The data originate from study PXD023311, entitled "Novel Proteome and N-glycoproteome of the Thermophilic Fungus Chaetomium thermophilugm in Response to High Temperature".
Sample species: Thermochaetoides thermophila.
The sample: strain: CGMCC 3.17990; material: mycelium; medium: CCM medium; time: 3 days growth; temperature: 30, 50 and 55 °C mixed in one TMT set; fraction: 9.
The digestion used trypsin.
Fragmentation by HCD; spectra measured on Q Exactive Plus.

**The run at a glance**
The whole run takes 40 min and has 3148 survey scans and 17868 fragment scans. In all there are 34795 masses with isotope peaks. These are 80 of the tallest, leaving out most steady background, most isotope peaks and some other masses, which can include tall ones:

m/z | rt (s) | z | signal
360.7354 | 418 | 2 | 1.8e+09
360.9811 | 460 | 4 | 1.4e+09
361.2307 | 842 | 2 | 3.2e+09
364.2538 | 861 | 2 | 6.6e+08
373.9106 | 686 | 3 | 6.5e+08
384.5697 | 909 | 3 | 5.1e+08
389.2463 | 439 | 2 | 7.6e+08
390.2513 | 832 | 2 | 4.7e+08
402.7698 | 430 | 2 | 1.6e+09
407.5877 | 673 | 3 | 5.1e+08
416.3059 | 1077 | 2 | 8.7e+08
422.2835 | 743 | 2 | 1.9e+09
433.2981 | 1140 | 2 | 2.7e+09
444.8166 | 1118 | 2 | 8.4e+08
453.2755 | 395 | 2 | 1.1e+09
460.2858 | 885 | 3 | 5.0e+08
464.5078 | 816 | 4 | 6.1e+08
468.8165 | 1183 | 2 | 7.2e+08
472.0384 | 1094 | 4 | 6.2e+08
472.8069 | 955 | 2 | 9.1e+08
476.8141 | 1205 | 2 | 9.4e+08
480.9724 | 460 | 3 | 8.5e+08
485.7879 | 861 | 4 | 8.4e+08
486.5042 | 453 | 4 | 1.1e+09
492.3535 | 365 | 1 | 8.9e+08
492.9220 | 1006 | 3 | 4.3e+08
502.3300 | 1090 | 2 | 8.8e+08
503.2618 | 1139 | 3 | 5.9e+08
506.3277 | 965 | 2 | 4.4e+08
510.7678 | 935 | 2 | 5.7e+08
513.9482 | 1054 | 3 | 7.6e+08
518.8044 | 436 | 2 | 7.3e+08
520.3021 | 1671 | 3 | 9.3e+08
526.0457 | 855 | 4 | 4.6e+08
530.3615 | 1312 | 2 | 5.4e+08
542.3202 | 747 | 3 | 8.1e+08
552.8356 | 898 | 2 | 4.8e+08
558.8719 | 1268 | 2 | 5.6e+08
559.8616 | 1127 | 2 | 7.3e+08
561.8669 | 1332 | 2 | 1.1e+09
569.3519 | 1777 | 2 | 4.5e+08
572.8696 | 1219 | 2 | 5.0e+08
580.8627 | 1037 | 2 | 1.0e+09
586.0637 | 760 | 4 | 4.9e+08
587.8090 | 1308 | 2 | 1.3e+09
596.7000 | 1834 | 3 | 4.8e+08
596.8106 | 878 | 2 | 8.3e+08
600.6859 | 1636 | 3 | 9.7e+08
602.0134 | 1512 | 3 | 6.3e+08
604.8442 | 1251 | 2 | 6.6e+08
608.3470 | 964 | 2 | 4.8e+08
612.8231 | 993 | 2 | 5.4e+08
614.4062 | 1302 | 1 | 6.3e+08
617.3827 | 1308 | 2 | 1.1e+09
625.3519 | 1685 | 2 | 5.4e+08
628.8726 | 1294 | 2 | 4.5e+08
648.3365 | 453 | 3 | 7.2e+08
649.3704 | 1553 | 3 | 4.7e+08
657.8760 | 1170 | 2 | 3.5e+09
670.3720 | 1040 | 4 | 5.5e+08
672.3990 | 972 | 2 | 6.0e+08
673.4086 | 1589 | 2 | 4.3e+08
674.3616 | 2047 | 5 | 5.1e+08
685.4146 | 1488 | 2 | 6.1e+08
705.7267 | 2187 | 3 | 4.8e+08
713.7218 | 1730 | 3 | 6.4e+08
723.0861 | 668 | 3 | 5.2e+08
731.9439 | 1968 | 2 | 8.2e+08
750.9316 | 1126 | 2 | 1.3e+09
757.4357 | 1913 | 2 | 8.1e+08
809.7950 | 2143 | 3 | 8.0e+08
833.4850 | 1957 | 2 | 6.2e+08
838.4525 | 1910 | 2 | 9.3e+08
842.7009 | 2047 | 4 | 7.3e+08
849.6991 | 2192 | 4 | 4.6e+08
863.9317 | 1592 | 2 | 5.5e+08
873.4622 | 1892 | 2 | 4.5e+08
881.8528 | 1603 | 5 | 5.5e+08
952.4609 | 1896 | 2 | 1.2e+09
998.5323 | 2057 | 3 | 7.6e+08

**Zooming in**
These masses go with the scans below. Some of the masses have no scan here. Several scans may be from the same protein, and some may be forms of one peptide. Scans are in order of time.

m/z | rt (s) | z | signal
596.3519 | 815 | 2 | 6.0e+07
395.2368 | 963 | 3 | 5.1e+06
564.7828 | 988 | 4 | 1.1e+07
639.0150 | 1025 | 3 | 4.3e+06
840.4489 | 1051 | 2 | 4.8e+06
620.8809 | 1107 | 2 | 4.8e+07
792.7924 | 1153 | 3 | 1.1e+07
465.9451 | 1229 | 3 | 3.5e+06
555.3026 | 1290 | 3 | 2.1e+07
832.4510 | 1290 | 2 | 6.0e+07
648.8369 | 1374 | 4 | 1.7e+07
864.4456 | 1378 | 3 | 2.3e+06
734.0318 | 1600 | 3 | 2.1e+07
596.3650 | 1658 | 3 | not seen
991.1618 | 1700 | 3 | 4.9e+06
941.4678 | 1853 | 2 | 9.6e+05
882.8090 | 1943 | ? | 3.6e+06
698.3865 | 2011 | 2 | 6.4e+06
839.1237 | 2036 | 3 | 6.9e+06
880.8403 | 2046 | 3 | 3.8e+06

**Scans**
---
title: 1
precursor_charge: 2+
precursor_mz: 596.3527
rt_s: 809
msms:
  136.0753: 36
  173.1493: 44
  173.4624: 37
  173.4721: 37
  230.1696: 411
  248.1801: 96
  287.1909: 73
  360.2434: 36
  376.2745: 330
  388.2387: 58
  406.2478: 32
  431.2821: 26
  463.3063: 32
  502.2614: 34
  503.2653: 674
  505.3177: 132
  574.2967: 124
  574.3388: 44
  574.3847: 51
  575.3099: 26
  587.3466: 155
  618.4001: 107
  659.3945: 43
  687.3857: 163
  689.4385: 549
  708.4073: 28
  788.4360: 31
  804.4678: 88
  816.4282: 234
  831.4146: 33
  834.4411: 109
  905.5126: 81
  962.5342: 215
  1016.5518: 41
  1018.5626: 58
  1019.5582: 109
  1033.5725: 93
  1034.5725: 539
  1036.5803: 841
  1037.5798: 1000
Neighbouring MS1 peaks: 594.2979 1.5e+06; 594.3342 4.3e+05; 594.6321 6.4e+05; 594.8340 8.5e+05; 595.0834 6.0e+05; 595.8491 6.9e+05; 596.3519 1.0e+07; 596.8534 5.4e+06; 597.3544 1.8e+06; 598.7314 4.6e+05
Matches:
1) (tmt)-GTDALEK(tmt) (confidence 99%)
From: Probable endonuclease LCL3 (CTHT_0013430, G0S1F7, Chaetomium thermophilum)
Marked peaks: 230.1696 -> whole tag | 287.1909 -> b1 | 360.2434 -> a2 | 376.2745 -> y1 | 388.2387 -> b2 | 503.2653 -> b3 | 505.3177 -> y2 | 574.2967 -> b4 | 587.3466 -> p-H2O++ | 618.4001 -> y3 | 659.3945 -> a5 | 687.3857 -> b5 | 689.4385 -> y4 | 788.4360 -> a6 | 804.4678 -> y5 | 816.4282 -> b6 | 905.5126 -> y6

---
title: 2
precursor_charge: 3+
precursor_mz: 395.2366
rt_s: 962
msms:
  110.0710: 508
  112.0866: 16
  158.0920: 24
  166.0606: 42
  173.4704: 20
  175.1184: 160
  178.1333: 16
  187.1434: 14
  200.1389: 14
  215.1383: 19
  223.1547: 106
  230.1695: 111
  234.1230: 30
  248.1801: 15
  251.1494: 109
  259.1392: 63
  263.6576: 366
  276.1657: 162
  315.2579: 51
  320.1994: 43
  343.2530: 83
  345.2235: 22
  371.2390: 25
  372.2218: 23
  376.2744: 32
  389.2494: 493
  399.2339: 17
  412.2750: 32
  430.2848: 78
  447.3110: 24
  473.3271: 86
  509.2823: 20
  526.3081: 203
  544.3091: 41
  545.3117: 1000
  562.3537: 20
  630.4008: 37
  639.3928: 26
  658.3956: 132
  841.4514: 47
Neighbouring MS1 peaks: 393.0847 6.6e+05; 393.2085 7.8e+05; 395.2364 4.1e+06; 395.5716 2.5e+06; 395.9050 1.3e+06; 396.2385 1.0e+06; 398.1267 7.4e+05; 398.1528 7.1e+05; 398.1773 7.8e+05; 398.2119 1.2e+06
Matches:
1) (tmt)-ISDIHITR (confidence 99%)
From: NADH dehydrogenase (Ubiquinone)-like protein (CTHT_0048740, G0SB35, Chaetomium thermophilum)
Marked peaks: 110.0710 -> Imm-H | 112.0866 -> Imm-R-NH3 | 158.0920 -> y1-NH3 | 175.1184 -> y1 | 187.1434 -> internal IT-CO | 215.1383 -> internal IT | 223.1547 -> internal IH-CO | 230.1695 -> whole tag | 251.1494 -> internal IH | 259.1392 -> y2-NH3 | 263.6576 -> y4++ | 276.1657 -> y2 | 315.2579 -> a1 | 320.1994 -> y5++ | 343.2530 -> b1 | 371.2390 -> y3-H2O | 372.2218 -> y3-NH3 | 389.2494 -> y3 | 412.2750 -> b2-H2O | 430.2848 -> b2 | 509.2823 -> y4-NH3 | 526.3081 -> y4 | 545.3117 -> b3 | 630.4008 -> a4 | 639.3928 -> y5 | 658.3956 -> b4 | 841.4514 -> y7

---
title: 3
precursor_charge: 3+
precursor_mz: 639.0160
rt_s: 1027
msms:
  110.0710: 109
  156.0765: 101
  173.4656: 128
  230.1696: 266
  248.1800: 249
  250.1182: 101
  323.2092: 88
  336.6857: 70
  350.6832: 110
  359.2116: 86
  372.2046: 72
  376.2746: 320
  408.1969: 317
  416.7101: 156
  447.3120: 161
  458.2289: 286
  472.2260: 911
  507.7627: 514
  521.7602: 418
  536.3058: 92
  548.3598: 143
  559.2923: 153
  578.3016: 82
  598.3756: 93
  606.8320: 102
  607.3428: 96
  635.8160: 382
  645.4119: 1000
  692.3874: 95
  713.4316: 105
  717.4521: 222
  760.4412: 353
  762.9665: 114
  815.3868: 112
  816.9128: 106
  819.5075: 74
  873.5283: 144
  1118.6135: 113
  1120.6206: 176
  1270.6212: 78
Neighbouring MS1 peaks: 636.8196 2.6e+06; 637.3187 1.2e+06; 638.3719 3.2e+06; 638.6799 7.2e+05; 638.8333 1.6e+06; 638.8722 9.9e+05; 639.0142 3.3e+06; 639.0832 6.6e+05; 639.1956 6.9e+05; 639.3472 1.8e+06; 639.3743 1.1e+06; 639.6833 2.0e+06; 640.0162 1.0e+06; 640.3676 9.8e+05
Matches:
1) (tmt)-EFH(cam)DQVIDPTAK(tmt) (confidence 70%)
From: NADH dehydrogenase (Ubiquinone)-like protein (CTHT_0048740, G0SB35, Chaetomium thermophilum), if the peptide is right
Marked peaks: 110.0710 -> Imm-H | 230.1696 -> whole tag | 323.2092 -> y4++ | 350.6832 -> b3++ | 359.2116 -> b1 | 376.2746 -> y1 | 408.1969 -> b4++ | 447.3120 -> y2 | 472.2260 -> b5++ | 521.7602 -> b6++ | 548.3598 -> y3 | 578.3016 -> b7++ | 635.8160 -> b8++ | 645.4119 -> y4 | 760.4412 -> y5 | 815.3868 -> b4 | 873.5283 -> y6 | 1270.6212 -> b8

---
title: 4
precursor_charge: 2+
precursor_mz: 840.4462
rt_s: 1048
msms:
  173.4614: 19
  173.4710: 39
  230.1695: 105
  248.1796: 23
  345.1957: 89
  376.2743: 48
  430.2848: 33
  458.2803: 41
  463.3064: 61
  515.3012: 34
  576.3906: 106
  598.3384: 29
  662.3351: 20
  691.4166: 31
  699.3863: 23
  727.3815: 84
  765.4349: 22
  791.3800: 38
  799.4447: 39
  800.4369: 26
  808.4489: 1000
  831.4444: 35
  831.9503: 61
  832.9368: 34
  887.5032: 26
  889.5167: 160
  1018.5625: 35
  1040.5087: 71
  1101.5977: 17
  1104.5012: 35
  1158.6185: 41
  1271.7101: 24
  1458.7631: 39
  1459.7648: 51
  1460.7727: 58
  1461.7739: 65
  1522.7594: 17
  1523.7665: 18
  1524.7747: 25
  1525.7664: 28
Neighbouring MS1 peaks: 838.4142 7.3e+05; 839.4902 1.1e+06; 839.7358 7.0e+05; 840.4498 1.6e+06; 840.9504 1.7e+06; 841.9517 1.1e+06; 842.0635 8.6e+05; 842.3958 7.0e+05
Matches:
1) (tmt)-DLGM(ox)EPTDISK(tmt) (confidence 99%)
From: NADH dehydrogenase (Ubiquinone)-like protein (CTHT_0048740, G0SB35, Chaetomium thermophilum)
Marked peaks: 230.1695 -> whole tag | 345.1957 -> b1 | 376.2743 -> y1 | 430.2848 -> a2 | 458.2803 -> b2 | 463.3064 -> y2 | 515.3012 -> b3 | 576.3906 -> y3 | 598.3384 -> b4-CH4SO | 662.3351 -> b4 | 691.4166 -> y4 | 727.3815 -> b5-CH4SO | 791.3800 -> b5 | 808.4489 -> p-CH4SO++ | 831.4444 -> p-H2O++ | 831.9503 -> p-H2O++ 13C | 889.5167 -> y6 | 1018.5625 -> y7 | 1040.5087 -> b8-CH4SO | 1101.5977 -> y8-CH4SO | 1104.5012 -> b8 | 1158.6185 -> y9-CH4SO

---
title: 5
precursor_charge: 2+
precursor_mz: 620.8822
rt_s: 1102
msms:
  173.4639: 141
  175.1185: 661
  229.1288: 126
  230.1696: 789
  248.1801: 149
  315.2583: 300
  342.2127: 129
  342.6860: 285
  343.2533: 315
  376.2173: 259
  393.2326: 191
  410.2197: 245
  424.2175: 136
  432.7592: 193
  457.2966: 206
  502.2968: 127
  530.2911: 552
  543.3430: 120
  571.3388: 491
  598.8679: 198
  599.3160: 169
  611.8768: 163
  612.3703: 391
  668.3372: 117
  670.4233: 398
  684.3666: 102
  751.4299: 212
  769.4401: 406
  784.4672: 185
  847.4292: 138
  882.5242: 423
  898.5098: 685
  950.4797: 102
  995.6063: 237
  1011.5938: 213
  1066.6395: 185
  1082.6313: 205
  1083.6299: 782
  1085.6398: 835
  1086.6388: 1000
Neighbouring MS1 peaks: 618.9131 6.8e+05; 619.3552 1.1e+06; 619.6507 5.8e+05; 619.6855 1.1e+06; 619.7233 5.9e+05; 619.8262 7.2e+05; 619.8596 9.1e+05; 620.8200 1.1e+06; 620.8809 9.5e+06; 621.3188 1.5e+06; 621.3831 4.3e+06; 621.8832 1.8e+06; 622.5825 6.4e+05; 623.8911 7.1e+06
Matches:
1) (tmt)-INNPTILAR (confidence 99%)
From: Phosphoketolase-like protein (CTHT_0017250, G0S2H5, Chaetomium thermophilum)
Marked peaks: 175.1185 -> y1 | 229.1288 -> y2-NH3 | 230.1696 -> whole tag | 315.2583 -> a1 | 342.2127 -> y3-NH3 | 343.2533 -> b1 | 457.2966 -> b2 | 543.3430 -> a3 | 571.3388 -> b3 | 611.8768 -> p-H2O++ | 612.3703 -> p-NH3++ | 670.4233 -> y6 | 751.4299 -> b5-H2O | 769.4401 -> b5 | 784.4672 -> y7 | 882.5242 -> b6 | 898.5098 -> y8 | 995.6063 -> b7 | 1066.6395 -> b8

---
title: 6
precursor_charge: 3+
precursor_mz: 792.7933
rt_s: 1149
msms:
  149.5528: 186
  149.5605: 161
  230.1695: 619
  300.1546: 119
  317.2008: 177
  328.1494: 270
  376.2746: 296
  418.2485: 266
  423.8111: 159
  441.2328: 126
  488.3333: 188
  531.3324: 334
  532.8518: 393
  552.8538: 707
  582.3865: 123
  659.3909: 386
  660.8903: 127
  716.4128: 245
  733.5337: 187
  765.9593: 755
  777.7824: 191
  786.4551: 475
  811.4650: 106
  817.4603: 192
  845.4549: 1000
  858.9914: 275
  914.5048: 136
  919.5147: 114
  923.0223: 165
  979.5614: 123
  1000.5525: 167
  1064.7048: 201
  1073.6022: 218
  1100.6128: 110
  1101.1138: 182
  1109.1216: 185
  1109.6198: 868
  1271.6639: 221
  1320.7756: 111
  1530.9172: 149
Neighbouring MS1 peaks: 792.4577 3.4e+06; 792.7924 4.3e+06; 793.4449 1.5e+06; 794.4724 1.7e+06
Matches:
1) (tmt)-STIQGEPLTDEELK(tmt)K(tmt) picked at isotope +1 (confidence 99%)
From: Phosphoketolase-like protein (CTHT_0017250, G0S2H5, Chaetomium thermophilum)
Marked peaks: 230.1695 -> whole tag | 317.2008 -> b1 | 376.2746 -> y1 | 418.2485 -> b2 | 423.8111 -> y3++ | 441.2328 -> internal EPLT | 488.3333 -> y4++ | 531.3324 -> b3 | 552.8538 -> y5++ | 659.3909 -> b4 | 660.8903 -> y7++ | 716.4128 -> b5 | 733.5337 -> y2 | 765.9593 -> y9++ | 786.4551 -> p-H2O+++ | 817.4603 -> a6 | 845.4549 -> b6 | 858.9914 -> y11++ | 914.5048 -> y12-NH3++ | 923.0223 -> y12++ | 979.5614 -> y13++ | 1000.5525 -> b14++ | 1271.6639 -> b10 | 1320.7756 -> y7 | 1530.9172 -> y9

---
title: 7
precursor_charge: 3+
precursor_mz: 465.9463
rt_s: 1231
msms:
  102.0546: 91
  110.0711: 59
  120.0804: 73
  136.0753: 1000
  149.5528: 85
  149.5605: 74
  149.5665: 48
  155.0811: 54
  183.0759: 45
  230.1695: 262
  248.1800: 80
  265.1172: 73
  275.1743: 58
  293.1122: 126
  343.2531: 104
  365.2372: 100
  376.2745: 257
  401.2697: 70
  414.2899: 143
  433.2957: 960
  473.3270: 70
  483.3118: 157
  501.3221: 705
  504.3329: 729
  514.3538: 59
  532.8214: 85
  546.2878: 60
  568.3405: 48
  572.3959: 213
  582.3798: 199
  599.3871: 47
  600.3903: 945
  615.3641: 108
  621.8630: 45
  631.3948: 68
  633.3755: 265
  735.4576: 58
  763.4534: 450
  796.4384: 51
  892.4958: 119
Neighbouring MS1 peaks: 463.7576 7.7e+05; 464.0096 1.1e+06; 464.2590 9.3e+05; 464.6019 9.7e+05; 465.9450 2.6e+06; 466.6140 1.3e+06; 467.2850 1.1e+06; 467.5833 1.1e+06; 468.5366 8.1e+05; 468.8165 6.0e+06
Matches:
1) (tmt)-LASVYEAGK(tmt) (confidence 99%)
From: Phosphoketolase-like protein (CTHT_0017250, G0S2H5, Chaetomium thermophilum)
Marked peaks: 102.0546 -> Imm-E | 136.0753 -> Imm-Y | 230.1695 -> whole tag | 265.1172 -> internal YE-CO | 293.1122 -> internal YE | 343.2531 -> b1 | 376.2745 -> y1 | 414.2899 -> b2 | 433.2957 -> y2 | 473.3270 -> a3 | 483.3118 -> b3-H2O | 501.3221 -> b3 | 504.3329 -> y3 | 572.3959 -> a4 | 582.3798 -> b4-H2O | 600.3903 -> b4 | 615.3641 -> y4-H2O | 633.3755 -> y4 | 735.4576 -> a5 | 763.4534 -> b5 | 796.4384 -> y5 | 892.4958 -> b6

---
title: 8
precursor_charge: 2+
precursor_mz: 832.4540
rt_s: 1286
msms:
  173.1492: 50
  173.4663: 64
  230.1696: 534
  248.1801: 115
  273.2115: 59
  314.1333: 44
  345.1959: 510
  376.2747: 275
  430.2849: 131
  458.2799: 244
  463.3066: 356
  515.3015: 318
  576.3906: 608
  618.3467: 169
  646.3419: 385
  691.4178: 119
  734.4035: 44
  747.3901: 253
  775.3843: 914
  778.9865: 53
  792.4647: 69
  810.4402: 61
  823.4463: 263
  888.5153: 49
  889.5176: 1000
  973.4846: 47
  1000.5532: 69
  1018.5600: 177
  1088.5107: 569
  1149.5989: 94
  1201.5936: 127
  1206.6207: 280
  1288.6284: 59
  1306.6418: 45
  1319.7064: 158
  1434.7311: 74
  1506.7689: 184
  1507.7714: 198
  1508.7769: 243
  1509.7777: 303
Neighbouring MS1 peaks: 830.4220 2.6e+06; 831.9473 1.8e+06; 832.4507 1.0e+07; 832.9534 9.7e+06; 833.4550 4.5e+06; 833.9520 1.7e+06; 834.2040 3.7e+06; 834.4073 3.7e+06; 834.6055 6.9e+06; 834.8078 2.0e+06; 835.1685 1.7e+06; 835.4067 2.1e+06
Relative to scan 4, this peptide measures about 15.98 Da lighter. The peaks in common include that scan's b2, b3, y1, y2, y3, y4, y6 and y7. Moved by the same mass: scan 4's b4 to 646.3419, b5 to 775.3843, b8 to 1088.5107.
Matches:
1) (tmt)-DLGMEPTDISK(tmt) (confidence 99%)
From: NADH dehydrogenase (Ubiquinone)-like protein (CTHT_0048740, G0SB35, Chaetomium thermophilum)
Marked peaks: 230.1696 -> whole tag | 314.1333 -> internal PTD | 345.1959 -> b1 | 376.2747 -> y1 | 430.2849 -> a2 | 458.2799 -> b2 | 463.3066 -> y2 | 515.3015 -> b3 | 576.3906 -> y3 | 618.3467 -> a4 | 646.3419 -> b4 | 691.4178 -> y4 | 747.3901 -> a5 | 775.3843 -> b5 | 792.4647 -> y5 | 823.4463 -> p-H2O++ | 889.5176 -> y6 | 973.4846 -> b7 | 1000.5532 -> y7-H2O | 1018.5600 -> y7 | 1088.5107 -> b8 | 1149.5989 -> y8 | 1201.5936 -> b9 | 1206.6207 -> y9 | 1288.6284 -> b10 | 1319.7064 -> y10

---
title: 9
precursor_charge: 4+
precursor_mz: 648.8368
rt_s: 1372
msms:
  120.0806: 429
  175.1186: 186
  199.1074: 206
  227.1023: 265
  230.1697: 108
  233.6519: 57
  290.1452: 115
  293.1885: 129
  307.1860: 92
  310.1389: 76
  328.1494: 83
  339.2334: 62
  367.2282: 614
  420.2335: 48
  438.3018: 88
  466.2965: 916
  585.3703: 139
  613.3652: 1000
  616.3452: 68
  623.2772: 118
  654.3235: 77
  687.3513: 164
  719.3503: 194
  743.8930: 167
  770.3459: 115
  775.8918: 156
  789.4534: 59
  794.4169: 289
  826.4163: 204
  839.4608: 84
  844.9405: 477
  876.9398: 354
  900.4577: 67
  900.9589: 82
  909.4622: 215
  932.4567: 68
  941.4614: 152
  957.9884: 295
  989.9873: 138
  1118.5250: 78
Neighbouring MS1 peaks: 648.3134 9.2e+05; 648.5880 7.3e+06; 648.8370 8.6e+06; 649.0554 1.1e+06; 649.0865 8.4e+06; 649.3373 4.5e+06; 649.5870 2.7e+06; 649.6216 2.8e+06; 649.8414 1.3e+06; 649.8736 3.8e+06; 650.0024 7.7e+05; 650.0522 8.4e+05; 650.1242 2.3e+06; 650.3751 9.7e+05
Matches:
1) (tmt)-HVFPETTIVRPAPM(ox)FGFEDR picked at isotope +1 (confidence 99%)
From: NADH dehydrogenase (Ubiquinone)-like protein (CTHT_0048740, G0SB35, Chaetomium thermophilum)
Marked peaks: 120.0806 -> Imm-F | 175.1186 -> y1 | 199.1074 -> internal PE-CO | 227.1023 -> internal PE | 230.1697 -> whole tag | 233.6519 -> b2++ | 290.1452 -> y2 | 307.1860 -> b3++ | 310.1389 -> internal PET-H2O | 328.1494 -> internal PET | 339.2334 -> a1 | 367.2282 -> b1 | 420.2335 -> b5++ | 438.3018 -> a2 | 466.2965 -> b2 | 585.3703 -> a3 | 613.3652 -> b3 | 623.2772 -> y5 | 687.3513 -> y12-CH4SO++ | 719.3503 -> y12++ | 743.8930 -> y13-CH4SO++ | 770.3459 -> y6 | 775.8918 -> y13++ | 789.4534 -> b12++ | 794.4169 -> y14-CH4SO++ | 826.4163 -> y14++ | 839.4608 -> b5 | 844.9405 -> y15-CH4SO++ | 876.9398 -> y15++ | 909.4622 -> y16-CH4SO++ | 932.4567 -> y16-H2O++ | 941.4614 -> y16++ | 957.9884 -> y17-CH4SO++ | 989.9873 -> y17++ | 1118.5250 -> y10-CH4SO

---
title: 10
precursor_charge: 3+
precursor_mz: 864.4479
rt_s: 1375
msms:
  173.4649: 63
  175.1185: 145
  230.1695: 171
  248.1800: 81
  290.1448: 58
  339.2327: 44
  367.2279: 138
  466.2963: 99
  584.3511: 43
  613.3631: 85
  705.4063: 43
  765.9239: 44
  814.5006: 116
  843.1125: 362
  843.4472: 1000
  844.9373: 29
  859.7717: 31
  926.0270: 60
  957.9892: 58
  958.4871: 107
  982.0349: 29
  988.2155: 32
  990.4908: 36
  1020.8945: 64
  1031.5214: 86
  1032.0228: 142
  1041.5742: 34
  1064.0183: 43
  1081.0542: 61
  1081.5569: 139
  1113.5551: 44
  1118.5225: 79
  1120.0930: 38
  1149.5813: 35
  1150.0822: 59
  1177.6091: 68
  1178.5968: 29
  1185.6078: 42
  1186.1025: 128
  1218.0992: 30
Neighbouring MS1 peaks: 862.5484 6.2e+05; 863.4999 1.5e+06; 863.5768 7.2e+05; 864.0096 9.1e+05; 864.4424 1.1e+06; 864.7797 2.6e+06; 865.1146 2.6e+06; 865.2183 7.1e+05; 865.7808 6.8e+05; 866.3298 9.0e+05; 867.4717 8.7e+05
Matches:
1) (tmt)-HVFPETTIVRPAPM(ox)FGFEDR (confidence 90%)
From: NADH dehydrogenase (Ubiquinone)-like protein (CTHT_0048740, G0SB35, Chaetomium thermophilum)
Marked peaks: 175.1185 -> y1 | 230.1695 -> whole tag | 290.1448 -> y2 | 339.2327 -> a1 | 367.2279 -> b1 | 466.2963 -> b2 | 613.3631 -> b3 | 705.4063 -> b10++ | 843.1125 -> p-CH4SO+++ | 843.4472 -> p-CH4SO+++ 13C | 1118.5225 -> y10-CH4SO

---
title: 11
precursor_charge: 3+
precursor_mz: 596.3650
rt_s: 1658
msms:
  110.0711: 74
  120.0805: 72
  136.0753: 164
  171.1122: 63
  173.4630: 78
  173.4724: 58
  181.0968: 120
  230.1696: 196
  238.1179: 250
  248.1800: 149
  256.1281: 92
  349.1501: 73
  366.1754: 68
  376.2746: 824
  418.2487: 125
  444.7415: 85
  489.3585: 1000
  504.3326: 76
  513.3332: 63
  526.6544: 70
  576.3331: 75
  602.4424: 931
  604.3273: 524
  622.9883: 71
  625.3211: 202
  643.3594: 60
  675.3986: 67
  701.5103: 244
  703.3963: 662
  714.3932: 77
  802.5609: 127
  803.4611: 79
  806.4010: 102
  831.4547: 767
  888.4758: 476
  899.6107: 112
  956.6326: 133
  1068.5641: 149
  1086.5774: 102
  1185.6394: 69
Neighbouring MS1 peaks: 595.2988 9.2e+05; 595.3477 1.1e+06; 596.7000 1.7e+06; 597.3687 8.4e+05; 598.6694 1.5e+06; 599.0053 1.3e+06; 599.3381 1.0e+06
Matches:
1) (tmt)-STWVQGPTVILK(tmt) (confidence 99%)
From: Uncharacterized protein (CTHT_0054970, G0SBV9, Chaetomium thermophilum)
Marked peaks: 230.1696 -> whole tag | 238.1179 -> internal GPT-H2O | 256.1281 -> internal GPT | 376.2746 -> y1 | 418.2487 -> b2 | 489.3585 -> y2 | 576.3331 -> a3 | 602.4424 -> y3 | 604.3273 -> b3 | 675.3986 -> a4 | 701.5103 -> y4 | 703.3963 -> b4 | 802.5609 -> y5 | 803.4611 -> a5 | 831.4547 -> b5 | 888.4758 -> b6 | 899.6107 -> y6 | 956.6326 -> y7 | 1068.5641 -> b8-H2O | 1086.5774 -> b8 | 1185.6394 -> b9

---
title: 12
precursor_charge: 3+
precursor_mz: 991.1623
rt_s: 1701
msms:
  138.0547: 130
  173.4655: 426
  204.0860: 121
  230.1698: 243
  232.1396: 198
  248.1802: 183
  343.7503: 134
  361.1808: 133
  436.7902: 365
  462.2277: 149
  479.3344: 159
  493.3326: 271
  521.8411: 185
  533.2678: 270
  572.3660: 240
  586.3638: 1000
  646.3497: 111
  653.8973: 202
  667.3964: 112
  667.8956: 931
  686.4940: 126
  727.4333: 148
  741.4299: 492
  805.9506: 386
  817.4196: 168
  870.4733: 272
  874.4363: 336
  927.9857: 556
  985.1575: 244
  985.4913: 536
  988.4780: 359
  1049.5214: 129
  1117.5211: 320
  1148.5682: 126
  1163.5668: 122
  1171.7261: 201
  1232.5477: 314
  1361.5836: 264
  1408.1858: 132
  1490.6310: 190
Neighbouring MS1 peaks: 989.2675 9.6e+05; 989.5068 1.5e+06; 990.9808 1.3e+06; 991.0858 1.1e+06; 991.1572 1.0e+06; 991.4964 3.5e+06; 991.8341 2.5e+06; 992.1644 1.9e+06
Matches:
1) (tmt)-K(tmt)VWLGEYFEEDENGGNLATEGR (confidence 99%)
From: Phosphoketolase-like protein (CTHT_0017250, G0S2H5, Chaetomium thermophilum)
Marked peaks: 230.1698 -> whole tag | 232.1396 -> y2 | 343.7503 -> b2++ | 361.1808 -> y3 | 436.7902 -> b3++ | 462.2277 -> y4 | 493.3326 -> b4++ | 521.8411 -> b5++ | 533.2678 -> y5 | 586.3638 -> b6++ | 646.3497 -> y6 | 667.8956 -> b7++ | 686.4940 -> b2 | 741.4299 -> b8++ | 805.9506 -> b9++ | 817.4196 -> y8 | 870.4733 -> b10++ | 874.4363 -> y9 | 927.9857 -> b11++ | 985.1575 -> p-H2O+++ | 985.4913 -> p-NH3+++ | 988.4780 -> y10 | 1049.5214 -> b13++ | 1117.5211 -> y11 | 1163.5668 -> b16++ | 1171.7261 -> b6 | 1232.5477 -> y12 | 1361.5836 -> y13 | 1490.6310 -> y14

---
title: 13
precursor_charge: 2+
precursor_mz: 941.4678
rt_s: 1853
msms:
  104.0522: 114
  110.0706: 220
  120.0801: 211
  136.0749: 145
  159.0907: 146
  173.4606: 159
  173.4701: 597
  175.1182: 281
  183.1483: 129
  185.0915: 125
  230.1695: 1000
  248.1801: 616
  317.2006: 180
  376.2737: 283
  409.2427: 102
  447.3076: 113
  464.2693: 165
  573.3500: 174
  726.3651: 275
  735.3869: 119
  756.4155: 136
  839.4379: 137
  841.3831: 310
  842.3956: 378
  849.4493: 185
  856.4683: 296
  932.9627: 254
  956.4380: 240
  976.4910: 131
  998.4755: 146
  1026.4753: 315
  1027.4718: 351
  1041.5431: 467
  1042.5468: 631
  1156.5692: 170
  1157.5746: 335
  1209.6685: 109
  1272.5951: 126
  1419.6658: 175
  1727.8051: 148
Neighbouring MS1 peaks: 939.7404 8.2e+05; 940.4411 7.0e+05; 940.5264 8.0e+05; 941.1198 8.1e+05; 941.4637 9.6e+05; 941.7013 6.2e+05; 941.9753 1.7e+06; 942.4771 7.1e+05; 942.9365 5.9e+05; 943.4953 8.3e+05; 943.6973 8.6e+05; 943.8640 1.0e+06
Matches:
1) (tmt)-SFFDDGGAPPLTWSR (confidence 90%)
From: Class E vacuolar protein-sorting machinery protein HSE1 (CTHT_0022990, G0S4I9, Chaetomium thermophilum)
Marked peaks: 120.0801 -> Imm-F | 159.0907 -> Imm-W | 175.1182 -> y1 | 230.1695 -> whole tag | 317.2006 -> b1 | 409.2427 -> internal PPLT | 464.2693 -> b2 | 726.3651 -> b4 | 839.4379 -> y7-NH3 | 841.3831 -> b5 | 856.4683 -> y7 | 998.4755 -> a8 | 1026.4753 -> b8 | 1027.4718 -> b8 13C | 1041.5431 -> y10 | 1156.5692 -> y11

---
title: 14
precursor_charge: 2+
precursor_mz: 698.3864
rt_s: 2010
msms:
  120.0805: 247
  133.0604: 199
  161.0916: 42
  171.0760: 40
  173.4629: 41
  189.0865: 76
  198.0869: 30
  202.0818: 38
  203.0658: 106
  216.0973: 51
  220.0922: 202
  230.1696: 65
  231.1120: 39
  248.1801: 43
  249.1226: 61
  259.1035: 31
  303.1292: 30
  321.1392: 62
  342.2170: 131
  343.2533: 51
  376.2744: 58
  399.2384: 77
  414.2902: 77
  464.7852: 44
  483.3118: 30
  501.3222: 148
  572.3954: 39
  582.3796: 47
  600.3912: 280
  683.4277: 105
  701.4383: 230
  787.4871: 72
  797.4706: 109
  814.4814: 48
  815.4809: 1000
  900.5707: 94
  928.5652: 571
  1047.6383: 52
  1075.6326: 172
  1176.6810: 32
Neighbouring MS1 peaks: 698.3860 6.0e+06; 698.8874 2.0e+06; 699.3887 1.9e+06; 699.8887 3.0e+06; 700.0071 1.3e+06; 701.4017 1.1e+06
Matches:
1) (tmt)-LASVTNLFTSN (confidence 99%)
From: NADH dehydrogenase (Ubiquinone)-like protein (CTHT_0048740, G0SB35, Chaetomium thermophilum)
Marked peaks: 120.0805 -> Imm-F | 133.0604 -> y1 | 161.0916 -> internal TS-CO | 171.0760 -> internal TS-H2O | 189.0865 -> internal TS | 198.0869 -> internal TN-H2O | 202.0818 -> y2-H2O | 203.0658 -> y2-NH3 | 216.0973 -> internal TN | 220.0922 -> y2 | 230.1696 -> whole tag | 231.1120 -> internal FT-H2O | 249.1226 -> internal FT | 303.1292 -> y3-H2O | 321.1392 -> y3 | 343.2533 -> b1 | 414.2902 -> b2 | 483.3118 -> b3-H2O | 501.3222 -> b3 | 572.3954 -> a4 | 582.3796 -> b4-H2O | 600.3912 -> b4 | 683.4277 -> b5-H2O | 701.4383 -> b5 | 787.4871 -> a6 | 797.4706 -> b6-H2O | 815.4809 -> b6 | 900.5707 -> a7 | 928.5652 -> b7 | 1047.6383 -> a8 | 1075.6326 -> b8 | 1176.6810 -> b9

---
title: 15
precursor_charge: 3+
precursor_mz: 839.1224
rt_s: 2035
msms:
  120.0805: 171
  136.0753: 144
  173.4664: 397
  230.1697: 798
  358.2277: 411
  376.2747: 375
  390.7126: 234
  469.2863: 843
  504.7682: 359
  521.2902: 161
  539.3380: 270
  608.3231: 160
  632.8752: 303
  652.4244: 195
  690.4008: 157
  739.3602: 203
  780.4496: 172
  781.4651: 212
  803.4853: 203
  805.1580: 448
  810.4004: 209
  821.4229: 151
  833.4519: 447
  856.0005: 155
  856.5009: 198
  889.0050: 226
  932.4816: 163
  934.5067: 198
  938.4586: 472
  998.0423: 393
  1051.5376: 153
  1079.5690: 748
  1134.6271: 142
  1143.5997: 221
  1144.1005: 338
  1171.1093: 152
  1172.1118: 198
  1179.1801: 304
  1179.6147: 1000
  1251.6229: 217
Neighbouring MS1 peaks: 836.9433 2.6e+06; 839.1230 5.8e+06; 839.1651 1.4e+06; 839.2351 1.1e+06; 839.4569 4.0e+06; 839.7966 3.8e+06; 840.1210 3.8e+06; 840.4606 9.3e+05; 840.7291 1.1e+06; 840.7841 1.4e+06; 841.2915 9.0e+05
Matches:
1) (tmt)-QYSMAQIAELVDREIYK(tmt) (confidence 99%)
From: NADH dehydrogenase (Ubiquinone)-like protein (CTHT_0048740, G0SB35, Chaetomium thermophilum)
Marked peaks: 136.0753 -> Imm-Y | 230.1697 -> whole tag | 358.2277 -> b1 | 376.2747 -> y1 | 469.2863 -> y5++ | 521.2902 -> b2 | 539.3380 -> y2 | 608.3231 -> b3 | 632.8752 -> y8++ | 652.4244 -> y3 | 739.3602 -> b4 | 780.4496 -> y11-H2O++ | 781.4651 -> y4 | 810.4004 -> b5 | 833.4519 -> p-NH3+++ | 889.0050 -> y13++ | 932.4816 -> b14++ | 938.4586 -> b6 | 998.0423 -> y15++ | 1051.5376 -> b7 | 1079.5690 -> y16++ | 1134.6271 -> y7-NH3 | 1251.6229 -> b9

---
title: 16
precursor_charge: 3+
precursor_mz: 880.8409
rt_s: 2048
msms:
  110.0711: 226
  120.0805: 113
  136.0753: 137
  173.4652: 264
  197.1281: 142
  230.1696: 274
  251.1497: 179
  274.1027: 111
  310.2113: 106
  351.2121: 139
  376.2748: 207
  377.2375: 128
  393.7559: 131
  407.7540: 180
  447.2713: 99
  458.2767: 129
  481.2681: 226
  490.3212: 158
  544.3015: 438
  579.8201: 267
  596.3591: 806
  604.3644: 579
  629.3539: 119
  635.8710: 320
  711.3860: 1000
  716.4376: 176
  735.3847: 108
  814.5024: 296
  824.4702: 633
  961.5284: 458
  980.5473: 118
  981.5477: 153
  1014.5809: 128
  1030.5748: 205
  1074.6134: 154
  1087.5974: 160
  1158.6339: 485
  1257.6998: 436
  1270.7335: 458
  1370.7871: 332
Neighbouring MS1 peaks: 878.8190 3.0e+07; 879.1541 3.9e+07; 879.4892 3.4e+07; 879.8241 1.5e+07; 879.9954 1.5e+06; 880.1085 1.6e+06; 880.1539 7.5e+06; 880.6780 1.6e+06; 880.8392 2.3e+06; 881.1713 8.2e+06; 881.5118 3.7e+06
Matches:
1) (tmt)-FLNPITDGAVLPVLHLN(deam)GYK(tmt) (confidence 99%)
From: Phosphoketolase-like protein (CTHT_0017250, G0S2H5, Chaetomium thermophilum)
Marked peaks: 110.0711 -> Imm-H | 120.0805 -> Imm-F | 136.0753 -> Imm-Y | 197.1281 -> internal PV | 230.1696 -> whole tag | 251.1497 -> internal LH | 274.1027 -> internal TDG | 310.2113 -> internal VLP | 376.2748 -> y1 | 377.2375 -> b1 | 447.2713 -> internal PVLH | 481.2681 -> y6++ | 490.3212 -> b2 | 596.3591 -> y3 | 604.3644 -> b3 | 635.8710 -> y9++ | 711.3860 -> y4 | 814.5024 -> b5 | 824.4702 -> y5 | 961.5284 -> y6 | 1030.5748 -> b7 | 1074.6134 -> y7 | 1087.5974 -> b8 | 1158.6339 -> b9 | 1257.6998 -> b10 | 1270.7335 -> y9 | 1370.7871 -> b11

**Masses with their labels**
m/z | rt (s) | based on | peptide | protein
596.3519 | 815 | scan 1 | (tmt)-GTDALEK(tmt) | Probable endonuclease LCL3 (G0S1F7)
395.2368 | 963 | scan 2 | (tmt)-ISDIHITR | NADH dehydrogenase (Ubiquinone)-like protein (G0SB35)
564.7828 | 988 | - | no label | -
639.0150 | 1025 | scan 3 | (tmt)-EFH(cam)DQVIDPTAK(tmt) (uncertain) | NADH dehydrogenase (Ubiquinone)-like protein (G0SB35), if the peptide is right
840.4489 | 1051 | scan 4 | (tmt)-DLGM(ox)EPTDISK(tmt) | NADH dehydrogenase (Ubiquinone)-like protein (G0SB35)
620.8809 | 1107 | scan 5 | (tmt)-INNPTILAR | Phosphoketolase-like protein (G0S2H5)
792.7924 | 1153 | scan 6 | (tmt)-STIQGEPLTDEELK(tmt)K(tmt) picked at isotope +1 | Phosphoketolase-like protein (G0S2H5)
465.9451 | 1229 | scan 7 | (tmt)-LASVYEAGK(tmt) | Phosphoketolase-like protein (G0S2H5)
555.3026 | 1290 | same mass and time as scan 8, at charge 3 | (tmt)-DLGMEPTDISK(tmt) | NADH dehydrogenase (Ubiquinone)-like protein (G0SB35)
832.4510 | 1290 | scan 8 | (tmt)-DLGMEPTDISK(tmt) | NADH dehydrogenase (Ubiquinone)-like protein (G0SB35)
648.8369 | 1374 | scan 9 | (tmt)-HVFPETTIVRPAPM(ox)FGFEDR picked at isotope +1 | NADH dehydrogenase (Ubiquinone)-like protein (G0SB35)
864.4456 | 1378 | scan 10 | (tmt)-HVFPETTIVRPAPM(ox)FGFEDR | NADH dehydrogenase (Ubiquinone)-like protein (G0SB35)
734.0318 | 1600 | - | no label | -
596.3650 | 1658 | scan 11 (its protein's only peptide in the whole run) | (tmt)-STWVQGPTVILK(tmt) | Uncharacterized protein (G0SBV9) (rests on one peptide)
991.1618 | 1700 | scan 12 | (tmt)-K(tmt)VWLGEYFEEDENGGNLATEGR | Phosphoketolase-like protein (G0S2H5)
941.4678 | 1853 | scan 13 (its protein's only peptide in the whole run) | (tmt)-SFFDDGGAPPLTWSR | Class E vacuolar protein-sorting machinery protein HSE1 (G0S4I9) (rests on one peptide)
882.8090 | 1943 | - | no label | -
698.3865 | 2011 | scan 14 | (tmt)-LASVTNLFTSN | NADH dehydrogenase (Ubiquinone)-like protein (G0SB35)
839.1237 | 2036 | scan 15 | (tmt)-QYSMAQIAELVDREIYK(tmt) | NADH dehydrogenase (Ubiquinone)-like protein (G0SB35)
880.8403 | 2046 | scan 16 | (tmt)-FLNPITDGAVLPVLHLN(deam)GYK(tmt) | Phosphoketolase-like protein (G0S2H5)

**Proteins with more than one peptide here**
- Scans 2, 4, 8, 9, 10, 14 and 15: 5 peptides of NADH dehydrogenase (Ubiquinone)-like protein (CTHT_0048740, G0SB35, Chaetomium thermophilum). These scans cover residues 26-33, 181-200, 205-215, 252-268 and 320-330 of its 368 residues. Scan 3 may belong here too.
- Scans 5, 6, 7, 12 and 16: 5 peptides of Phosphoketolase-like protein (CTHT_0017250, G0S2H5, Chaetomium thermophilum). These scans cover residues 21-35, 210-238 and 447-477 of its 829 residues.